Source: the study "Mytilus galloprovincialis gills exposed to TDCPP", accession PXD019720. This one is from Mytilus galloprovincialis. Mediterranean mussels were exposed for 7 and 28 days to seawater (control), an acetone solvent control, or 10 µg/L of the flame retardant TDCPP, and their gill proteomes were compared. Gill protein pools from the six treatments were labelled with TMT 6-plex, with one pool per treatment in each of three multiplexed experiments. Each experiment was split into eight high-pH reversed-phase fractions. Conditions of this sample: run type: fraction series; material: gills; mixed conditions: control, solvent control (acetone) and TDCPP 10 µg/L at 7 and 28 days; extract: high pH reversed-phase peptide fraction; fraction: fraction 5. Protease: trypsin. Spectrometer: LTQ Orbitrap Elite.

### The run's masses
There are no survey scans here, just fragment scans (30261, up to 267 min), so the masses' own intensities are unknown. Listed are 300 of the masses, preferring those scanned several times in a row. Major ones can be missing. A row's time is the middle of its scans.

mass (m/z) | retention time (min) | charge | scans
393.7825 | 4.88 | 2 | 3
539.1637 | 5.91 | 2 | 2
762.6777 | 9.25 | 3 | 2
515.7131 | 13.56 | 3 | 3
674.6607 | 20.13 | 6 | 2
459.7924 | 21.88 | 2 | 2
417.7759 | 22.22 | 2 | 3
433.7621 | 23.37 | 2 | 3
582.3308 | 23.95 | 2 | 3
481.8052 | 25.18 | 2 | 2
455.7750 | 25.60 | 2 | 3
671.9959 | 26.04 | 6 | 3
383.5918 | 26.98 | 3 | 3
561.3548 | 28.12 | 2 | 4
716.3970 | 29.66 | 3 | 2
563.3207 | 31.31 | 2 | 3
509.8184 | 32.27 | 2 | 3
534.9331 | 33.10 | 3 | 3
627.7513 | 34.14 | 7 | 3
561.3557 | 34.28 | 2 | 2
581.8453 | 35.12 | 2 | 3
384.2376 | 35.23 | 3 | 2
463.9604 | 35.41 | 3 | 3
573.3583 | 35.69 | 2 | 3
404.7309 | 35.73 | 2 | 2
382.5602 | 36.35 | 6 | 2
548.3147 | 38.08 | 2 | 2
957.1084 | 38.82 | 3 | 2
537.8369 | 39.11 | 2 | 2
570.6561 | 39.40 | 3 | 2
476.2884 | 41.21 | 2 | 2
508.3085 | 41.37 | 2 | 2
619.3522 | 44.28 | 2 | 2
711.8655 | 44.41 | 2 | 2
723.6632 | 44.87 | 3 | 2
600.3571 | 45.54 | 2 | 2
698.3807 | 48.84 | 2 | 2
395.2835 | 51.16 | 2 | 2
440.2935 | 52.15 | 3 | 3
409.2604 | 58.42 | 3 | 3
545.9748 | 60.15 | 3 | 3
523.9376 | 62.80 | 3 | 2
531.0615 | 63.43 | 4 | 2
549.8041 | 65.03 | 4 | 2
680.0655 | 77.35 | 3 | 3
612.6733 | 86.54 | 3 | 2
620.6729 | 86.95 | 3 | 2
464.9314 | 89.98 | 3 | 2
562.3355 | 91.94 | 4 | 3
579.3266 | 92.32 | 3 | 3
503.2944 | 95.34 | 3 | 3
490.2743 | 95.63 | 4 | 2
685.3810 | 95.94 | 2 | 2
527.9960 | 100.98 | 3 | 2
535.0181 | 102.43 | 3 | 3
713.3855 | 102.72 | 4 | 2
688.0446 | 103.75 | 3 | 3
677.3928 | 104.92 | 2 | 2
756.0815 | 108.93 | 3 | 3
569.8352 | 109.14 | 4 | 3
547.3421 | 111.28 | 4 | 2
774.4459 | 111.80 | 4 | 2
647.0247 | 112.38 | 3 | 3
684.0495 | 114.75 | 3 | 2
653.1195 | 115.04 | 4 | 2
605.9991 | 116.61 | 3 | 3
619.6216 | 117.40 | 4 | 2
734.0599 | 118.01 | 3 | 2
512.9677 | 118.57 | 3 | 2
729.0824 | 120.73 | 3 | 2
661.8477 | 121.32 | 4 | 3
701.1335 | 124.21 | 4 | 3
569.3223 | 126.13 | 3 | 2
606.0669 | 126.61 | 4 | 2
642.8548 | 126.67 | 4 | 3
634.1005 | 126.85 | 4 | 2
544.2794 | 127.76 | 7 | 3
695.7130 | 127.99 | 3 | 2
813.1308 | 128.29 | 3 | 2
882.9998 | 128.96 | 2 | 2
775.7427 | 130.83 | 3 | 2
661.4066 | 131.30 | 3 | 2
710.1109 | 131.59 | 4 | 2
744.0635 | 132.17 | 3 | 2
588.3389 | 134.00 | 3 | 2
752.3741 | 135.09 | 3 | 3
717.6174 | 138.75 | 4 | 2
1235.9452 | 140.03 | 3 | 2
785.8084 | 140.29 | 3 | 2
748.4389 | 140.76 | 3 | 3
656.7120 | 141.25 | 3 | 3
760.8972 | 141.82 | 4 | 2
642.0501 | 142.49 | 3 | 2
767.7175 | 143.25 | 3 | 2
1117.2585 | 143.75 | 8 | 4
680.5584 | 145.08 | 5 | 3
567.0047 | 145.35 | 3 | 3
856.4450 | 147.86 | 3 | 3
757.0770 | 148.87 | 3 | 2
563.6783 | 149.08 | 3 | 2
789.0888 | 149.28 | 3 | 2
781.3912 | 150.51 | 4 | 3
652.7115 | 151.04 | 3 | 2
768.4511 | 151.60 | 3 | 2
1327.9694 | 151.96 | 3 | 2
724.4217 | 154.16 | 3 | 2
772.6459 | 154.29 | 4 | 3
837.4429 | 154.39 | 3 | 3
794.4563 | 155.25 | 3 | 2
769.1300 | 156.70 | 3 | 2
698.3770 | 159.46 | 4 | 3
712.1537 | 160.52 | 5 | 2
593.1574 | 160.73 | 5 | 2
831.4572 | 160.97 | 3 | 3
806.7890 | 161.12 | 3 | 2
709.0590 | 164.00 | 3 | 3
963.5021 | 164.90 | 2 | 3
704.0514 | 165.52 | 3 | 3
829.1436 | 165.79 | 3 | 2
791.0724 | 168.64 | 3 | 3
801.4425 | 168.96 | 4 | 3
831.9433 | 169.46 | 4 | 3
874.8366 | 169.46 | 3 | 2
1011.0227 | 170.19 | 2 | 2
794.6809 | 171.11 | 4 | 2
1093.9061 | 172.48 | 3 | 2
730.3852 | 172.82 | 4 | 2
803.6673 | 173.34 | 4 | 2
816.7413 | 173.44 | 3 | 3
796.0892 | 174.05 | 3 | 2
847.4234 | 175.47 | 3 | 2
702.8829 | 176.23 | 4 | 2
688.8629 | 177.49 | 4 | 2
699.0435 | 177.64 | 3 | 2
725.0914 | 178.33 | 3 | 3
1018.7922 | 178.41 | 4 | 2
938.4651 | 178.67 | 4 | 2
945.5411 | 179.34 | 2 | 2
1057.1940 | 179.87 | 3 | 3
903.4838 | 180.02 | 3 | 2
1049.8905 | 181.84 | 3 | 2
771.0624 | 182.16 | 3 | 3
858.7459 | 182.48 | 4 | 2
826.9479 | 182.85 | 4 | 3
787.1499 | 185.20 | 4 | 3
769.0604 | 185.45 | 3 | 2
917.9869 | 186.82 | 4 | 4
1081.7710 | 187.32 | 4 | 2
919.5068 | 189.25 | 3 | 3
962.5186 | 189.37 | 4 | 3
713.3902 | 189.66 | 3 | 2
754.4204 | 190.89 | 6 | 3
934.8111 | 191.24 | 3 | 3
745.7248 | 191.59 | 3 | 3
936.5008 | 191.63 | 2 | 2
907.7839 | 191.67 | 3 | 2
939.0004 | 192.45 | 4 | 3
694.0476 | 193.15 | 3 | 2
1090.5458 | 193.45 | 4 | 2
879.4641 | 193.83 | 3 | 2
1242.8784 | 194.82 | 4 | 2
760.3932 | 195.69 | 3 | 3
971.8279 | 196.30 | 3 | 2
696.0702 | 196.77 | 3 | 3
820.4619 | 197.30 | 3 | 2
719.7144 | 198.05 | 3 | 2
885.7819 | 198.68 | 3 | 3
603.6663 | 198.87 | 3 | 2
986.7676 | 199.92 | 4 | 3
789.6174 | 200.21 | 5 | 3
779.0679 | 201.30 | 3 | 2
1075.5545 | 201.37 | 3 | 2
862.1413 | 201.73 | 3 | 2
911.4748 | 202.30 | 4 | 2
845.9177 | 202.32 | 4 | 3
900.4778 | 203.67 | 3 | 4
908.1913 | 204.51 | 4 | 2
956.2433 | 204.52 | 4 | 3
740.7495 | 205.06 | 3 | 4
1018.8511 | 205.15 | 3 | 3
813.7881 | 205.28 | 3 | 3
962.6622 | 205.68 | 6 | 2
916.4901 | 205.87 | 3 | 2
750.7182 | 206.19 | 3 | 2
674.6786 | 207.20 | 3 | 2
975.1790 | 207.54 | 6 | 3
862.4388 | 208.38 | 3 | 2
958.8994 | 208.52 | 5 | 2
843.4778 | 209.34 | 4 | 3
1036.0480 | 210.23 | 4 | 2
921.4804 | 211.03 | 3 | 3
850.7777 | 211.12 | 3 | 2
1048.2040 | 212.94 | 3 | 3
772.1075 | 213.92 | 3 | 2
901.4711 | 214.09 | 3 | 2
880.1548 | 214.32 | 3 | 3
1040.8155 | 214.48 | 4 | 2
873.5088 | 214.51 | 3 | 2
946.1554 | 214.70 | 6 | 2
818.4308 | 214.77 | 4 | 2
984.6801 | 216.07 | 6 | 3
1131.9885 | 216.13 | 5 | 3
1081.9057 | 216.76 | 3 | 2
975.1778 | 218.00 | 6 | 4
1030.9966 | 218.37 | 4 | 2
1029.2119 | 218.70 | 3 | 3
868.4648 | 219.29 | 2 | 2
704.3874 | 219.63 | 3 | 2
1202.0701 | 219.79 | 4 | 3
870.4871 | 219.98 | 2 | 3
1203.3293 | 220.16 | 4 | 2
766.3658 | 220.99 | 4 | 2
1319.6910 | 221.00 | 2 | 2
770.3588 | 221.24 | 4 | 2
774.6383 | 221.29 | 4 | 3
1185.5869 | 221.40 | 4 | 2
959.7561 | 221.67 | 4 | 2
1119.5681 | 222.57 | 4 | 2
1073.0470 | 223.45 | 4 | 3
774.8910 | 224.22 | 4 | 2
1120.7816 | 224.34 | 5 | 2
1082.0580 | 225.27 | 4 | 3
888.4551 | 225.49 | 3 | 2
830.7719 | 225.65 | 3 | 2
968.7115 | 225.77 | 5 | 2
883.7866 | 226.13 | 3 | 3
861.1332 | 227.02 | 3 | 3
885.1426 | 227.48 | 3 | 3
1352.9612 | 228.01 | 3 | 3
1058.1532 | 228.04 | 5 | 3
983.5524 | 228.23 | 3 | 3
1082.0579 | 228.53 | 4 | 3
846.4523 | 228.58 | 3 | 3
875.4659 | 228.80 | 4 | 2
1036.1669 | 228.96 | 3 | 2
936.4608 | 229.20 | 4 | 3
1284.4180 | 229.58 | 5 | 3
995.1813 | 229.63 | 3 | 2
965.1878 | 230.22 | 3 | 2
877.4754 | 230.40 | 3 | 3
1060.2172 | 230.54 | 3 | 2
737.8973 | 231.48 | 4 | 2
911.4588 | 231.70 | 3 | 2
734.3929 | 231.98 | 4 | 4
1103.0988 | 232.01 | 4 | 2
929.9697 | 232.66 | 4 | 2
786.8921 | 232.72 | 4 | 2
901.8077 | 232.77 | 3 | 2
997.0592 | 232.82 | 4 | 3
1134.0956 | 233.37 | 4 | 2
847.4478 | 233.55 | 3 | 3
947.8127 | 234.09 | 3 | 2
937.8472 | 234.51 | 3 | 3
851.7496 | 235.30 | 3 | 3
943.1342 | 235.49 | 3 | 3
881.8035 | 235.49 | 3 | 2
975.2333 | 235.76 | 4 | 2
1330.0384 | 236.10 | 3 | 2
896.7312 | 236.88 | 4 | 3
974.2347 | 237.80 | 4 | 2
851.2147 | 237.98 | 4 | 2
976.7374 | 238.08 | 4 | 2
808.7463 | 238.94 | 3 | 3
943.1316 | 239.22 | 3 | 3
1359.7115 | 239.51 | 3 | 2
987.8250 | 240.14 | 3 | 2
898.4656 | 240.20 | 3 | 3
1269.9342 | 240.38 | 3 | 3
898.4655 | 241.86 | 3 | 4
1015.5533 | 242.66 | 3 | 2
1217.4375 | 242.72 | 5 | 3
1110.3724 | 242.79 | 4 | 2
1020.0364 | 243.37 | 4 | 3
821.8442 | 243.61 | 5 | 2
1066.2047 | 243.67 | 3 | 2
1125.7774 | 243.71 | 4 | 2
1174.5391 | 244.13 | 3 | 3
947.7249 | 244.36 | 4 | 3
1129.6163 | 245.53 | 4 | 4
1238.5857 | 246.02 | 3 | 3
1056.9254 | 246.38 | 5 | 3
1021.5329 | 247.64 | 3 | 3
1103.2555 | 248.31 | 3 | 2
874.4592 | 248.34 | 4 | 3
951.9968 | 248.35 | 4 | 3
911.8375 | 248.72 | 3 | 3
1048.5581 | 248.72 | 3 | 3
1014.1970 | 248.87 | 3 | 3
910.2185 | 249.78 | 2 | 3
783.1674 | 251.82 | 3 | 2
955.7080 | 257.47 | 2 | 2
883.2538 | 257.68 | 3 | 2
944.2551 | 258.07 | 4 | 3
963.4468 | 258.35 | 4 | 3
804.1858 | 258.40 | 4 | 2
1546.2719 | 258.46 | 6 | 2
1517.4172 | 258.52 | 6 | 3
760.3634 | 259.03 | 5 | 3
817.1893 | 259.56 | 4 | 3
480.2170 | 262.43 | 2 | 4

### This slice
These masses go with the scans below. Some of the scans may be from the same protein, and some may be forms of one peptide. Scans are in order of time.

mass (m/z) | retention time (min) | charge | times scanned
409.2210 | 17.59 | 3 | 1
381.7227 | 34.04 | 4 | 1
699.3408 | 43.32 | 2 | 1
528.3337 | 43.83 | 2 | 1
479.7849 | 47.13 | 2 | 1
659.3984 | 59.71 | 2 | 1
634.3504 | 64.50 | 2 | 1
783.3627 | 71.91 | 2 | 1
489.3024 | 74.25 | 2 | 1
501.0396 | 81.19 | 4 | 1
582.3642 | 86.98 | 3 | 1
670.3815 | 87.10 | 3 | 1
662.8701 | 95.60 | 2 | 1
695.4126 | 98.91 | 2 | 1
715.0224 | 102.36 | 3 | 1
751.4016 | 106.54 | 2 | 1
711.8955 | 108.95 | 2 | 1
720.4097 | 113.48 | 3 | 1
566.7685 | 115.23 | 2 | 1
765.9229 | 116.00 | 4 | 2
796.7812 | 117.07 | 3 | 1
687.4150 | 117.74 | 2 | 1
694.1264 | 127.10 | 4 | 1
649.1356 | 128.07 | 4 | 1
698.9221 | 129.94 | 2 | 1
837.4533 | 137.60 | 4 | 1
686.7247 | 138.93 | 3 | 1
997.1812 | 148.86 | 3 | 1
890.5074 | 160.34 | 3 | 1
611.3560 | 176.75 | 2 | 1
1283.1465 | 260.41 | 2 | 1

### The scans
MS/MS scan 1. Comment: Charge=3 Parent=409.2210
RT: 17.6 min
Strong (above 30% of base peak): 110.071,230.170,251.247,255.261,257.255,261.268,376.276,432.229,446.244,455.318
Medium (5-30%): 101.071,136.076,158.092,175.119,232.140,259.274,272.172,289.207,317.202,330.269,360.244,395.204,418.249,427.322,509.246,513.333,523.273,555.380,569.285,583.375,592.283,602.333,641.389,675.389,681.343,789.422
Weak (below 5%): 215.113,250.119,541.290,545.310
Best match: (+229.16)-SEVGTNHPR, high
Ions assigned: H immonium (110.071), y1-NH3 (158.092), y1 (175.119), whole tag (230.170), y2 (272.172), a1 (289.207), b1 (317.202), a2 (418.249), b2 (446.244), y4 (523.273), b3 (545.310), b4 (602.333), y6 (681.343)

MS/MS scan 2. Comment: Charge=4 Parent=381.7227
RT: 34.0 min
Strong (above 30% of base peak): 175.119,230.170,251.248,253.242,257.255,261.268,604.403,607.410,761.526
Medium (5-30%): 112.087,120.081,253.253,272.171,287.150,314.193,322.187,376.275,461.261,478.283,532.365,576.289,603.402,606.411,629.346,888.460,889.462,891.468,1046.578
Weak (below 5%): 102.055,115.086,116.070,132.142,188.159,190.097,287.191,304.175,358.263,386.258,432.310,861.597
Best match: (+229.16)-K(+229.16)ENTDFRR, fairly high
Ions assigned: E immonium (102.055), R-NH3 immonium (112.087), F immonium (120.081), y1 (175.119), whole tag (230.170), y2-NH3 (314.193), y3-NH3 (461.261), y3 (478.283), y4-NH3 (576.289), b5 (1046.578)

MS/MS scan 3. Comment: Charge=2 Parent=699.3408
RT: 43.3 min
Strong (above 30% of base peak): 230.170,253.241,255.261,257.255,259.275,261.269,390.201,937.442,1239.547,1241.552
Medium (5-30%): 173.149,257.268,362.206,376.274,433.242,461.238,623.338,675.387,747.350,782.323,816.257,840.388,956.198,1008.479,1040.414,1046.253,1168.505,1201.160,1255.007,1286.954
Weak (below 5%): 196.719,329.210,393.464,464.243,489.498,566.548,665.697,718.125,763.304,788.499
Best match: (+229.16)-C(+57.02)APGC(+57.02)SC(+57.02)K(+229.16), high
Ions assigned: whole tag (230.170), a1 (362.206), y1 (376.274), b1 (390.201), a2 (433.242), b2 (461.238), y3 (623.338), y5 (840.388), y6 (937.442), y7 (1008.479)

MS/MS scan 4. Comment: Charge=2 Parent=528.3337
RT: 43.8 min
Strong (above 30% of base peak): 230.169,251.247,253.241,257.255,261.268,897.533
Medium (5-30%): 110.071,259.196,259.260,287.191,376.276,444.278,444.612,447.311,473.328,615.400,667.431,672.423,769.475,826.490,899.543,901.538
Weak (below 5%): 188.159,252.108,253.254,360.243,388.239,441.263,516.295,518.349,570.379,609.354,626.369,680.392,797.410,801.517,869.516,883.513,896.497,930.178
Best match: (+229.16)-GPGPAAK(+229.16), fairly high
Ions assigned: whole tag (230.169), a1 (259.196), b1 (287.191), y1 (376.276), b3 (441.263), y2 (447.311), y3 (518.349), b5 (609.354), y4 (615.400), y5 (672.423), b6 (680.392), y6 (769.475)

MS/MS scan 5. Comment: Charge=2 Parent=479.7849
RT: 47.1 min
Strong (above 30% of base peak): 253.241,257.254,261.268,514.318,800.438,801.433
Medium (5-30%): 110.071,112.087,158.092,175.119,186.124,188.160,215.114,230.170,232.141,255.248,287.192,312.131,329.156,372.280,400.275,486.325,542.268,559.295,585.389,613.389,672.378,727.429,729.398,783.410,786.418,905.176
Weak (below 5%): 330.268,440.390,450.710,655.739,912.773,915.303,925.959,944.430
Best match: (+229.16)-GINVNGR, high
Ions assigned: R-NH3 immonium (112.087), y1-NH3 (158.092), y1 (175.119), y2-NH3 (215.114), whole tag (230.170), y2 (232.141), b1 (287.192), y3-NH3 (329.156), a2 (372.280), b2 (400.275), a3 (486.325), b3 (514.318), y5-NH3 (542.268), y5 (559.295), a4 (585.389), b4 (613.389), y6 (672.378), b5 (727.429)

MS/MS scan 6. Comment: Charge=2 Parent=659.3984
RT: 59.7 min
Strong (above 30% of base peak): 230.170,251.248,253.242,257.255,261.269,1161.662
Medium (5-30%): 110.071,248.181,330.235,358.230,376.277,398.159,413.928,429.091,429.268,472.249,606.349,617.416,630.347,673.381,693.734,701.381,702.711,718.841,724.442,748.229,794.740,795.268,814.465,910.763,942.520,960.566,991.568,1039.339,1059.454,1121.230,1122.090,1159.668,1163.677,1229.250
Best match: (+229.16)-QASNALQK(+229.16), high
Ions assigned: whole tag (230.170), a1 (330.235), b1 (358.230), y1 (376.277), b2 (429.268), y3 (617.416), b4 (630.347), a5 (673.381), b5 (701.381), b6 (814.465), b7 (942.520), y7 (960.566)

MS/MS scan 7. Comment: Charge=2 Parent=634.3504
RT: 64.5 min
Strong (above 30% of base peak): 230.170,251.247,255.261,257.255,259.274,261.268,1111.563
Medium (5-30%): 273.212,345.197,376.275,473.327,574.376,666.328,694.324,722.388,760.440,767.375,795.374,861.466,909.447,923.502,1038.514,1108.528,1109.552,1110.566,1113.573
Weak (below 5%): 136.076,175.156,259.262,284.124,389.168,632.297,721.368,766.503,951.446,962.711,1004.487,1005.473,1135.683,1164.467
Best match: (+229.16)-DYGETPK(+229.16), fairly high
Ions assigned: Y immonium (136.076), whole tag (230.170), b1 (345.197), y1 (376.275), y2 (473.327), y3 (574.376), a4 (666.328), b4 (694.324), y5 (760.440), a5 (767.375), b5 (795.374), y6 (923.502)

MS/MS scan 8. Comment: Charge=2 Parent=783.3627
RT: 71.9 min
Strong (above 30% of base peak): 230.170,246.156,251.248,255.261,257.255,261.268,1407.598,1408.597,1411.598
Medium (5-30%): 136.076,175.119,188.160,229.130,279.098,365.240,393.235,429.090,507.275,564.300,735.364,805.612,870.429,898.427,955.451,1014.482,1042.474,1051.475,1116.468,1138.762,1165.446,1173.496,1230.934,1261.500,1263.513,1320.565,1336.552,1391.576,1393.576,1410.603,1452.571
Best match: (+229.16)-YGGGGGGYGSYDAR, high
Ions assigned: Y immonium (136.076), y1 (175.119), y2-NH3 (229.130), whole tag (230.170), y2 (246.156), a1 (365.240), b1 (393.235), b3 (507.275), b4 (564.300), b7 (735.364), a8 (870.429), b8 (898.427), b9 (955.451), a10 (1014.482), b10 (1042.474), y12 (1116.468), y13 (1173.496), b12 (1320.565)

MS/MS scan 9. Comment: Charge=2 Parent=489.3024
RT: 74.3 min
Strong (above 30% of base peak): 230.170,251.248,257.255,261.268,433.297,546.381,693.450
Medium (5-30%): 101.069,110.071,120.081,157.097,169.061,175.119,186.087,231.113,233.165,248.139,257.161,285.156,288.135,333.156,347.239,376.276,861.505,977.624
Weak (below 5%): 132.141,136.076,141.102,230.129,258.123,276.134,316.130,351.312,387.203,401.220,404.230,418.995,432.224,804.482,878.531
Best match: VGQFIGK(+229.16), high
Ions assigned: F immonium (120.081), b2 (157.097), int. GQ (186.087), whole tag (230.170), int. QF-CO (248.139), a3 (257.161), int. QF (276.134), b3 (285.156), int. GQF (333.156), y1 (376.276), a4 (404.230), b4 (432.224), y2 (433.297), y3 (546.381), y4 (693.450), y5-NH3 (804.482), y6-NH3 (861.505), y6 (878.531)

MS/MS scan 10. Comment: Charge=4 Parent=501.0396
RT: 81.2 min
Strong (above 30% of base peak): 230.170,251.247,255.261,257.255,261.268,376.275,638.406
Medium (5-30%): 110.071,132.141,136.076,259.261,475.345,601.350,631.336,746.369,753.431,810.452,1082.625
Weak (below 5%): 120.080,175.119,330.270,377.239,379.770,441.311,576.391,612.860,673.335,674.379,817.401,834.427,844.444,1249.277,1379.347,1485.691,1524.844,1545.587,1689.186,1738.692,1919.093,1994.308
Best match: (+229.16)-FRDDAK(+229.16)GDYVK(+229.16), high
Ions assigned: F immonium (120.080), Y immonium (136.076), whole tag (230.170), y1 (376.275), b1 (377.239), y2 (475.345), int. DAK(+229.16)G (601.350), b3-NH3 (631.336), y3 (638.406), b4-NH3 (746.369), y4 (753.431), y5 (810.452), b5-NH3 (817.401), b5 (834.427)

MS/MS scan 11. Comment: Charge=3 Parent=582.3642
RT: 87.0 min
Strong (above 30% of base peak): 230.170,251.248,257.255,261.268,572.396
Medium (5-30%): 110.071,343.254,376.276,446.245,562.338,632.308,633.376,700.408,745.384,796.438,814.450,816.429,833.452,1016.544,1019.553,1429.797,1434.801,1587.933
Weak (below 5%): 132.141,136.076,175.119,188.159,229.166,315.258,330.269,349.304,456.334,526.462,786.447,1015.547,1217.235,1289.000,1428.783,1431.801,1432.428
Best match: (+229.16)-TDADLAK(+229.16)PVK(+229.16), fairly high
Ions assigned: whole tag (230.170), y1 (376.276), b2 (446.245), y3 (572.396), b4 (632.308), b6 (816.429)
Further peaks fit a co-eluting peptide: (+229.16)-LIEDNHYAADK(+229.16), 3+, precursor 582.99. Ions: b2 (456.334), y3 (562.338), y4 (633.376), b4 (700.408), y5 (796.438), b5 (814.450)

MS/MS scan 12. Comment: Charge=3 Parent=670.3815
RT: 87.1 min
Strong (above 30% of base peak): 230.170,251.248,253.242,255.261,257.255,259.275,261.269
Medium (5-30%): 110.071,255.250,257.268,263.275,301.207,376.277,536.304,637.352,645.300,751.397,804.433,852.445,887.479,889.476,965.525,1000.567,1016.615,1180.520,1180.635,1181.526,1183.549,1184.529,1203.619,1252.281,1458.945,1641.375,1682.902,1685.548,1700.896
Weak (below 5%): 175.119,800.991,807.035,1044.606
Best match: (+229.16)-DDK(+229.16)NIITNTC(+57.02)K(+229.16), fairly high
Ions assigned: whole tag (230.170), y1 (376.277), y2 (536.304), y3 (637.352), y4 (751.397), y5 (852.445), y6 (965.525), a5 (1016.615), b5 (1044.606)

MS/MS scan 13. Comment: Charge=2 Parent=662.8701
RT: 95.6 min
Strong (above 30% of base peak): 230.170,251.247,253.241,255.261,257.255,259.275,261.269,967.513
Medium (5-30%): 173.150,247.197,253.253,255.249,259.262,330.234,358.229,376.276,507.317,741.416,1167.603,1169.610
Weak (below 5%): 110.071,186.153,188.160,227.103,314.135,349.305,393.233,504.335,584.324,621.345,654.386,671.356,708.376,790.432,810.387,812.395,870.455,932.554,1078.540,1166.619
Best match: (+229.16)-QPESFMK(+229.16), high
Ions assigned: whole tag (230.170), a1 (330.234), b1 (358.229), y1 (376.276), y2 (507.317), b3 (584.324), y3 (654.386), b4 (671.356), y4 (741.416), y5 (870.455), y6 (967.513)

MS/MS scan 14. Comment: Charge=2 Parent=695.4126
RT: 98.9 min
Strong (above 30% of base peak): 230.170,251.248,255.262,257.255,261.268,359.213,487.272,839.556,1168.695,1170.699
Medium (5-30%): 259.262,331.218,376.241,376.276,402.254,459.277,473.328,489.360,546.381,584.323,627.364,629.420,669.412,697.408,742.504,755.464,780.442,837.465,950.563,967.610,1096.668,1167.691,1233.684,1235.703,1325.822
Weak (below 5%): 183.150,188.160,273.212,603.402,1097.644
Best match: (+229.16)-EQPLM(+15.99)GLK(+229.16), high
Ions assigned: whole tag (230.170), a1 (331.218), b1 (359.213), y1 (376.276), a2 (459.277), b2 (487.272), y2 (489.360), y3 (546.381), b3 (584.323), y4-CH4SO (629.420), a4 (669.412), b4 (697.408), y5-CH4SO (742.504), b5-CH4SO (780.442), b6-CH4SO (837.465), y6-CH4SO (839.556), y7-CH4SO (967.610)

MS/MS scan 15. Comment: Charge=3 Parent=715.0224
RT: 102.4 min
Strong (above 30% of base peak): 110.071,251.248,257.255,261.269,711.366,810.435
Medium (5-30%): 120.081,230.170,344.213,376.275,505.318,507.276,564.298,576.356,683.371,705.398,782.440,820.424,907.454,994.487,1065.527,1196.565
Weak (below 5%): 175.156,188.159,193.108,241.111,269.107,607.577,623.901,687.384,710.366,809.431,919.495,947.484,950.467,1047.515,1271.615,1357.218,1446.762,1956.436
Best match: (+229.16)-NYGFVHMASSDEAEK(+229.16), high
Ions assigned: H immonium (110.071), F immonium (120.081), whole tag (230.170), int. HM-CO (241.111), int. HM (269.107), b1 (344.213), y1 (376.275), y2 (505.318), b2 (507.276), b3 (564.298), y3 (576.356), a4 (683.371), y4-H2O (687.384), y4 (705.398), b4 (711.366), a5 (782.440), b5 (810.435), y5 (820.424), y6 (907.454), a6 (919.495), b6 (947.484), y7 (994.487), y8-H2O (1047.515), y8 (1065.527), y9 (1196.565)

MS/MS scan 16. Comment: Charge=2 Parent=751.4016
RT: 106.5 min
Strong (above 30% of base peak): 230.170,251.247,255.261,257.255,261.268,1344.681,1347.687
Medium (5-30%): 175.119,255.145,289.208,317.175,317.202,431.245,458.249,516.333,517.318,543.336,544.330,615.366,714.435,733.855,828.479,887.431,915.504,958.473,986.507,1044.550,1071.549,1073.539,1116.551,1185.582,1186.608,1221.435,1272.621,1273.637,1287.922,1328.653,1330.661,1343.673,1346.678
Best match: (+229.16)-SNLAVNSEWPR, high
Ions assigned: y1 (175.119), whole tag (230.170), y2-NH3 (255.145), a1 (289.208), b1 (317.202), b2 (431.245), y3 (458.249), a3 (516.333), b3 (544.330), b4 (615.366), b5 (714.435), b6 (828.479), y7 (887.431), b7 (915.504), y8 (958.473), b8 (1044.550), y9 (1071.549), y10 (1185.582)

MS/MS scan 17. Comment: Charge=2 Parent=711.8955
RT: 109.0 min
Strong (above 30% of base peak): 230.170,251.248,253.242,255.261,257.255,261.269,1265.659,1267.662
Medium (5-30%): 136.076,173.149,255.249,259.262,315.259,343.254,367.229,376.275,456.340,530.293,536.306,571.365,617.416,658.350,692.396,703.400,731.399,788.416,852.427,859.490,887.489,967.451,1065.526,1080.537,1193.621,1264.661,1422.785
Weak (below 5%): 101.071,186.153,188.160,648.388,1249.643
Best match: (+229.16)-ILDC(+57.02)GVC(+57.02)K(+229.16), high
Ions assigned: whole tag (230.170), a1 (315.259), b1 (343.254), y1 (376.275), b2 (456.340), y2 (536.306), b3 (571.365), y4 (692.396), a4 (703.400), b4 (731.399), b5 (788.416), y5 (852.427), a6 (859.490), b6 (887.489), y6 (967.451), y7 (1080.537), prec (1422.785)

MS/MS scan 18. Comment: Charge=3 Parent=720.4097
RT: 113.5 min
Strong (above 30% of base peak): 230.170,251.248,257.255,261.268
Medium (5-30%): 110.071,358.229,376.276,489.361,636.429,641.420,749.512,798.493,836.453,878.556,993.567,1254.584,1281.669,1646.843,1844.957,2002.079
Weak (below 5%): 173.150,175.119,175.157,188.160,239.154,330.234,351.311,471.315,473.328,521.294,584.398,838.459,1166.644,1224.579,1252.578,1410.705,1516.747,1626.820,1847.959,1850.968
Best match: (+229.16)-QYK(+229.16)DC(+57.02)QEIFIK(+229.16), high
Ions assigned: whole tag (230.170), a1 (330.234), b1 (358.229), y1 (376.276), y2 (489.361), b2 (521.294), y3 (636.429), y4 (749.512), b3 (878.556), b4 (993.567), y7 (1166.644), b6 (1281.669), b7 (1410.705)

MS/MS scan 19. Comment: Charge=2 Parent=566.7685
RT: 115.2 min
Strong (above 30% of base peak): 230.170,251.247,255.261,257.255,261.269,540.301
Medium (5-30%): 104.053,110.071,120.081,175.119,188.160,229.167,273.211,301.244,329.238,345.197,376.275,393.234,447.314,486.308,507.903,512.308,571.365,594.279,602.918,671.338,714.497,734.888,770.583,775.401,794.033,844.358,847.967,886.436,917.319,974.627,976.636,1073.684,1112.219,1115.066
Best match: (+229.16)-YFMSQNN, medium
Ions assigned: M immonium (104.053), F immonium (120.081), whole tag (230.170), b1 (393.234), a2 (512.308), b2 (540.301), b3 (671.338), b5 (886.436)

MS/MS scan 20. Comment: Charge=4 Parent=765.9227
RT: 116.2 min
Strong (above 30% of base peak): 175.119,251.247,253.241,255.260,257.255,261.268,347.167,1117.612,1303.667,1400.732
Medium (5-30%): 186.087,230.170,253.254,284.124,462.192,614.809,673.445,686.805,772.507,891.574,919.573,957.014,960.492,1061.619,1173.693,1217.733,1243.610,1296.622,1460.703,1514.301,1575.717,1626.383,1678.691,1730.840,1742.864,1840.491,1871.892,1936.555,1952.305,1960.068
Best match: (+229.16)-K(+229.16)GQFIGQIDAGSPADAGGLK(+229.16)DGDR, fairly high
Ions assigned: y1 (175.119), int. AGG (186.087), whole tag (230.170), int. PAD (284.124), y3 (347.167), y4 (462.192), b3 (772.507), a4 (891.574), b4 (919.573), y9 (1117.612), b7 (1217.733), y11 (1303.667), y12 (1400.732), y16 (1730.840)

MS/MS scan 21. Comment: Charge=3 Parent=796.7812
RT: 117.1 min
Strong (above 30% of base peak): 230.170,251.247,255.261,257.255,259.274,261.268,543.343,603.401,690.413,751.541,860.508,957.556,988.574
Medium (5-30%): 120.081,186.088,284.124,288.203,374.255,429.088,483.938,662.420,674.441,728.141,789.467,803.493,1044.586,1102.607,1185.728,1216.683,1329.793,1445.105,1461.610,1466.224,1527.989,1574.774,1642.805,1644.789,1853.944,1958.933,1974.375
Best match: K(+229.16)GQFIGQIDAGSPADAGGLK(+229.16), high
Ions assigned: F immonium (120.081), int. AGG (186.088), whole tag (230.170), int. PAD (284.124), b3 (543.343), y4 (603.401), a4 (662.420), y5 (674.441), b4 (690.413), y6 (789.467), b5 (803.493), b6 (860.508), y8 (957.556), b7 (988.574), y9 (1044.586), b9 (1216.683)

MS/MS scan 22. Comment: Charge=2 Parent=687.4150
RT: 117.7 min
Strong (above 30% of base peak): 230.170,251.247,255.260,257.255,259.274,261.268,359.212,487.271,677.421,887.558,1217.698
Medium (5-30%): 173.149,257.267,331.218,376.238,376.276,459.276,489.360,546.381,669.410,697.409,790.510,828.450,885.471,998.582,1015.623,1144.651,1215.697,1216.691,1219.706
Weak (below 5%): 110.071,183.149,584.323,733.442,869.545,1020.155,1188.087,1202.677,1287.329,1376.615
Against scan 14, the neutral mass is about 16.00 Da lighter. The peaks in common include that scan's b1, b2, b3, b4, y1, y2 and y3.
Best match: (+229.16)-EQPLMGLK(+229.16), high
Ions assigned: whole tag (230.170), a1 (331.218), b1 (359.212), y1 (376.276), a2 (459.276), b2 (487.271), y2 (489.360), y3 (546.381), b3 (584.323), a4 (669.410), y4 (677.421), b4 (697.409), y5 (790.510), b5 (828.450), b6 (885.471), y6 (887.558), y7-NH3 (998.582), y7 (1015.623)

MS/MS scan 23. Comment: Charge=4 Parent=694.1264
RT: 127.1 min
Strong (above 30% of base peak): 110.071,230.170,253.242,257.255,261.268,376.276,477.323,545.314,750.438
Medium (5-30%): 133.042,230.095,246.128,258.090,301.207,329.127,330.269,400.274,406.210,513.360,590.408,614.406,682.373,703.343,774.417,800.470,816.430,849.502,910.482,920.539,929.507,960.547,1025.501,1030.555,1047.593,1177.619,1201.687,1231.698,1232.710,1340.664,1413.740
Best match: (+229.16)-SLDHIDDK(+229.16)DVPC(+57.02)AVC(+57.02)LTK(+229.16), high
Ions assigned: H immonium (110.071), C(cam) immonium (133.042), whole tag (230.170), int. PC(+57.02)A (329.127), y1 (376.276), y2 (477.323), b3 (545.314), y3 (590.408), b4 (682.373), int. DDK(+229.16)D (703.343), y4 (750.438), y5 (849.502), b6 (910.482), y6 (920.539), b7 (1025.501), y8 (1177.619)

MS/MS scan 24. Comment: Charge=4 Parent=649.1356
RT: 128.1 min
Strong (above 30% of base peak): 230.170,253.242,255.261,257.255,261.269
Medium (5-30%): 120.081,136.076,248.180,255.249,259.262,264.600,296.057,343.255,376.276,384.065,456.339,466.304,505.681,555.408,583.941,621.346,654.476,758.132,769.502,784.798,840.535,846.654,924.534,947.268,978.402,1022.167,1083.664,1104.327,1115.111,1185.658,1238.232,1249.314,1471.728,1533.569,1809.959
Best match: (+229.16)-LLVVDAETDRIYK(+229.16)ENK(+229.16), high
Ions assigned: Y immonium (136.076), whole tag (230.170), b1 (343.255), y1 (376.276), b2 (456.339), b3 (555.408), b4 (654.476), b5 (769.502), b6 (840.535), b9 (1185.658)

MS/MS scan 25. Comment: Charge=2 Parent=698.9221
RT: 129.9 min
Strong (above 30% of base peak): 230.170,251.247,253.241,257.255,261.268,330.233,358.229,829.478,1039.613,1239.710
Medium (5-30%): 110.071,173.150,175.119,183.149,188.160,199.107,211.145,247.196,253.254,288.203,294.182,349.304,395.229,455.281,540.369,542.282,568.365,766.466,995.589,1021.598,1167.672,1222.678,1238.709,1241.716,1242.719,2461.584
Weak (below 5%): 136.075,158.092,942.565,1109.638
Best match: (+229.16)-QPLPTLTELR, high
Ions assigned: y1-NH3 (158.092), y1 (175.119), whole tag (230.170), y2 (288.203), a1 (330.233), b1 (358.229), b2 (455.281), a3 (540.369), int. PTLTE (542.282), b3 (568.365), b5 (766.466), y7 (829.478), y8 (942.565), y9-H2O (1021.598), y9 (1039.613), b8 (1109.638)

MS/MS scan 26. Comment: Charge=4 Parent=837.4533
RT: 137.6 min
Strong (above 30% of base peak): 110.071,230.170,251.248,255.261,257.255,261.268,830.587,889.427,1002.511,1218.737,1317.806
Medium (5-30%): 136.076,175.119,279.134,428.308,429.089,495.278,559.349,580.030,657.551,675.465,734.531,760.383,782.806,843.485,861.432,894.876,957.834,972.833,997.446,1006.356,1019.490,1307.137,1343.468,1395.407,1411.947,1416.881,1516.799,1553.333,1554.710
Best match: (+229.16)-TNWEEIHDQYQGLSVVTDTAPK(+229.16)K(+229.16), fairly high
Ions assigned: H immonium (110.071), Y immonium (136.076), whole tag (230.170), y6^2 (559.349), b4 (760.383), y3 (830.587), a5 (861.432), b5 (889.427), b6 (1002.511), y7 (1218.737), y8 (1317.806), y9 (1416.881)

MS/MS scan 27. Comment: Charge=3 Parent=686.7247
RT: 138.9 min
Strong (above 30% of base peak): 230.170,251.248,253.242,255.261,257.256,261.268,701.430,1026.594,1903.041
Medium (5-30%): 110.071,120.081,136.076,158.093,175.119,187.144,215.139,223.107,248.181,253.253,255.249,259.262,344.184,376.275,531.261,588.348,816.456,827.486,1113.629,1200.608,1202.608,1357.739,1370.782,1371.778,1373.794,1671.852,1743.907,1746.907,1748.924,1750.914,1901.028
Best match: (+229.16)-GEDGK(+229.16)SPLDLAATLGR, fairly high
Ions assigned: y1-NH3 (158.093), y1 (175.119), whole tag (230.170), b3 (531.261), y6 (588.348), y7 (701.430), y8 (816.456), y10 (1026.594), y11 (1113.629), b9 (1357.739)

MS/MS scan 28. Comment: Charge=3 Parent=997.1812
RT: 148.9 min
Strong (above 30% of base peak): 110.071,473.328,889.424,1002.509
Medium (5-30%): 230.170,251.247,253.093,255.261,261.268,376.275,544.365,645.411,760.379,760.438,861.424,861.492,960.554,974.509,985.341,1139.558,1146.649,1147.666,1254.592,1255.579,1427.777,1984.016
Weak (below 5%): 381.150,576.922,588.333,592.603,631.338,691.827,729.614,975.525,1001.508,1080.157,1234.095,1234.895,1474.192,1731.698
Relative to scan 26, this peptide measures about 357.26 Da lighter. The peaks in common include scan 26's b4, b5 and b6. Shifted by that mass: scan 26's y3 to 473.328 (y2 here), y7 to 861.492 (y6 here), y8 to 960.554 (y7 here).
Best match: (+229.16)-TNWEEIHDQYQGLSVVTDTAPK(+229.16), high
Ions assigned: H immonium (110.071), whole tag (230.170), int. HD (253.093), y1 (376.275), int. HDQ (381.150), y2 (473.328), y3 (544.365), b3 (631.338), y4 (645.411), b9^2 (691.827), b4 (760.379), y5 (760.438), a5 (861.424), y6 (861.492), b5 (889.424), y7 (960.554), a6 (974.509), b6 (1002.509), b7 (1139.558), y9 (1146.649), b8 (1254.592), y12-NH3 (1427.777)

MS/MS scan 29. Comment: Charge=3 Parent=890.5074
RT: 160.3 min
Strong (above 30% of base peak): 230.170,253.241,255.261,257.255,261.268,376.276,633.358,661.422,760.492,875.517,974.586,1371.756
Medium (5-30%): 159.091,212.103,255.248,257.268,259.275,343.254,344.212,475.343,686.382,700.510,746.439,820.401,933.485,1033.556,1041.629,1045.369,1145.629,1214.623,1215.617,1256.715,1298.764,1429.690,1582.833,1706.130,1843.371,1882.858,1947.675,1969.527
Best match: (+229.16)-LK(+229.16)PEDTNDPNIVDVWVK(+229.16), high
Ions assigned: W immonium (159.091), whole tag (230.170), b1 (343.254), y1 (376.276), y2 (475.343), y3 (661.422), b8^2 (686.382), b2 (700.510), y4 (760.492), y5 (875.517), y6 (974.586), b5 (1041.629), b7 (1256.715), y9 (1298.764), b8 (1371.756), b10 (1582.833)

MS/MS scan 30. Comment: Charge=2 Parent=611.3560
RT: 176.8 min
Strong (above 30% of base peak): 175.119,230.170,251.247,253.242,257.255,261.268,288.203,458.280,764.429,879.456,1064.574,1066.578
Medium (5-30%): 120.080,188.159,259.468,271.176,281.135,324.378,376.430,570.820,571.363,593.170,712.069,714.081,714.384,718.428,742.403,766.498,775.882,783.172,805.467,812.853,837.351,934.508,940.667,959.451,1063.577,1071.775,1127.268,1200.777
Best match: (+229.16)-LDLFSELR, high
Ions assigned: F immonium (120.080), y1 (175.119), whole tag (230.170), y2-NH3 (271.176), y2 (288.203), b2 (458.280), b3 (571.363), b4 (718.428), y6 (764.429), b5 (805.467), y7 (879.456), b6 (934.508)

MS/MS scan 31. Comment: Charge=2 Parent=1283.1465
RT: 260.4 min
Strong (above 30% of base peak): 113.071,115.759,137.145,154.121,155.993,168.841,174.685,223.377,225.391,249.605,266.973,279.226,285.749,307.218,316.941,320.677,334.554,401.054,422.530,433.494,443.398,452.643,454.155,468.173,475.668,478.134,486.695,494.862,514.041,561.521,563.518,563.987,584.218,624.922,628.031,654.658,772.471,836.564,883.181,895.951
Best match: no confident match

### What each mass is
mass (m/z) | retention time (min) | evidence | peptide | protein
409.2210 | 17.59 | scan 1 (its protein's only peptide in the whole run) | (+229.16)-SEVGTNHPR | FBA domain-containing protein (A0A8B6G216) (rests on one peptide)
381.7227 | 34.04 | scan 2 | (+229.16)-K(+229.16)ENTDFRR | Na(+)/H(+) exchange regulatory cofactor NHE-RF1 (A0A8B6EU84)
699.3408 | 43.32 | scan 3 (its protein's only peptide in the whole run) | (+229.16)-C(+57.02)APGC(+57.02)SC(+57.02)K(+229.16) | Metallothionein (A0A8B6C2J3) (rests on one peptide)
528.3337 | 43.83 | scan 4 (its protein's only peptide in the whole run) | (+229.16)-GPGPAAK(+229.16) | IK cytokine (A0A8B6FD00) (rests on one peptide)
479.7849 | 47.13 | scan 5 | (+229.16)-GINVNGR | Na(+)/H(+) exchange regulatory cofactor NHE-RF1 (A0A8B6EU84)
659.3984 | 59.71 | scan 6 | (+229.16)-QASNALQK(+229.16) | DRBM domain-containing protein (A0A8B6D977)
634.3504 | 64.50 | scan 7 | (+229.16)-DYGETPK(+229.16) | Enkurin
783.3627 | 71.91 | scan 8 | (+229.16)-YGGGGGGYGSYDAR | RNA-binding protein 4 (A0A8B6FIE8)
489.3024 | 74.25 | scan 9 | VGQFIGK(+229.16) | Na(+)/H(+) exchange regulatory cofactor NHE-RF1 (A0A8B6EU84)
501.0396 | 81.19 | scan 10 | (+229.16)-FRDDAK(+229.16)GDYVK(+229.16) | Enkurin
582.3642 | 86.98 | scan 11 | (+229.16)-TDADLAK(+229.16)PVK(+229.16) | Probable glutamine--tRNA ligase (A0A8B6FWA8)
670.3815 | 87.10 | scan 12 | (+229.16)-DDK(+229.16)NIITNTC(+57.02)K(+229.16) | Ankyrin repeat domain-containing protein 45 (A0A8B6HC94)
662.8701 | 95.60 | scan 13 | (+229.16)-QPESFMK(+229.16) | Enkurin
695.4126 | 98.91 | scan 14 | (+229.16)-EQPLM(+15.99)GLK(+229.16) | Enkurin
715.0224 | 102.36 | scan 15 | (+229.16)-NYGFVHMASSDEAEK(+229.16) | RNA-binding protein 4 (A0A8B6FIE8)
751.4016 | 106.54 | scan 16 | (+229.16)-SNLAVNSEWPR | MACPF domain-containing protein (A0A8B6CM93)
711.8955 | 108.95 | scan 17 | (+229.16)-ILDC(+57.02)GVC(+57.02)K(+229.16) | Peptidyl-prolyl cis-trans isomerase-like 6 (A0A8B6E5K7)
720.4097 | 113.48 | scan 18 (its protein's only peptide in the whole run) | (+229.16)-QYK(+229.16)DC(+57.02)QEIFIK(+229.16) | E2 ubiquitin-conjugating enzyme (A0A8B6BNK2) (rests on one peptide)
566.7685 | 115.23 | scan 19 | (+229.16)-YFMSQNN (uncertain) | Cytochrome b5 (A0A8B6BJ68), if the peptide is right
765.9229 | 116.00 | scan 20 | (+229.16)-K(+229.16)GQFIGQIDAGSPADAGGLK(+229.16)DGDR | Na(+)/H(+) exchange regulatory cofactor NHE-RF1 (A0A8B6EU84)
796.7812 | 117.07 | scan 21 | K(+229.16)GQFIGQIDAGSPADAGGLK(+229.16) | Na(+)/H(+) exchange regulatory cofactor NHE-RF1 (A0A8B6EU84)
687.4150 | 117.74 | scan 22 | (+229.16)-EQPLMGLK(+229.16) | Enkurin
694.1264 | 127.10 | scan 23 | (+229.16)-SLDHIDDK(+229.16)DVPC(+57.02)AVC(+57.02)LTK(+229.16) | Uncharacterized protein (A0A8B6FDF4)
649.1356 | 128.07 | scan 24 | (+229.16)-LLVVDAETDRIYK(+229.16)ENK(+229.16) | Na(+)/H(+) exchange regulatory cofactor NHE-RF1 (A0A8B6EU84)
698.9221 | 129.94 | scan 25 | (+229.16)-QPLPTLTELR | Nicotinate phosphoribosyltransferase (A0A8B6D3L1)
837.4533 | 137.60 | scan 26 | (+229.16)-TNWEEIHDQYQGLSVVTDTAPK(+229.16)K(+229.16) | Enkurin
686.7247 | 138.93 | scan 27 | (+229.16)-GEDGK(+229.16)SPLDLAATLGR | Ankyrin repeat domain-containing protein 45 (A0A8B6HC94)
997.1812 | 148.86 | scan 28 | (+229.16)-TNWEEIHDQYQGLSVVTDTAPK(+229.16) | Enkurin
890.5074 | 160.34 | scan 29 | (+229.16)-LK(+229.16)PEDTNDPNIVDVWVK(+229.16) | DRBM domain-containing protein (A0A8B6D977)
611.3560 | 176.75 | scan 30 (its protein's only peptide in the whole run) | (+229.16)-LDLFSELR | Neurexin (A0A8B6DK71) (rests on one peptide)
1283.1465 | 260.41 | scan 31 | unassigned | -

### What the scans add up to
- Scans 2, 5, 9, 20, 21 and 24: 6 peptides of Na(+)/H(+) exchange regulatory cofactor NHE-RF1 (MGAL_10B090183, A0A8B6EU84). These scans cover residues 88-103, 220-226, 359-382, 427-433 and 516-523 of its 531 residues.
- Scans 6 and 29: 2 peptides of DRBM domain-containing protein (MGAL_10B036641, A0A8B6D977). These scans cover residues 470-477 and 713-729 of its 1063 residues.
- Scans 7, 10, 13, 14, 22, 26 and 28: 6 peptides of Enkurin (Enkurin, N0E3X2). These scans cover residues 31-41, 58-64, 95-102, 152-158 and 204-226 of its 256 residues.
- Scans 8 and 15: 2 peptides of RNA-binding protein 4 (MGAL_10B084481, A0A8B6FIE8). These scans cover residues 41-55 and 169-182 of its 269 residues.
- Scans 12 and 27: 2 peptides of Ankyrin repeat domain-containing protein 45 (MGAL_10B010104, A0A8B6HC94). These scans cover residues 82-97 and 203-213 of its 259 residues.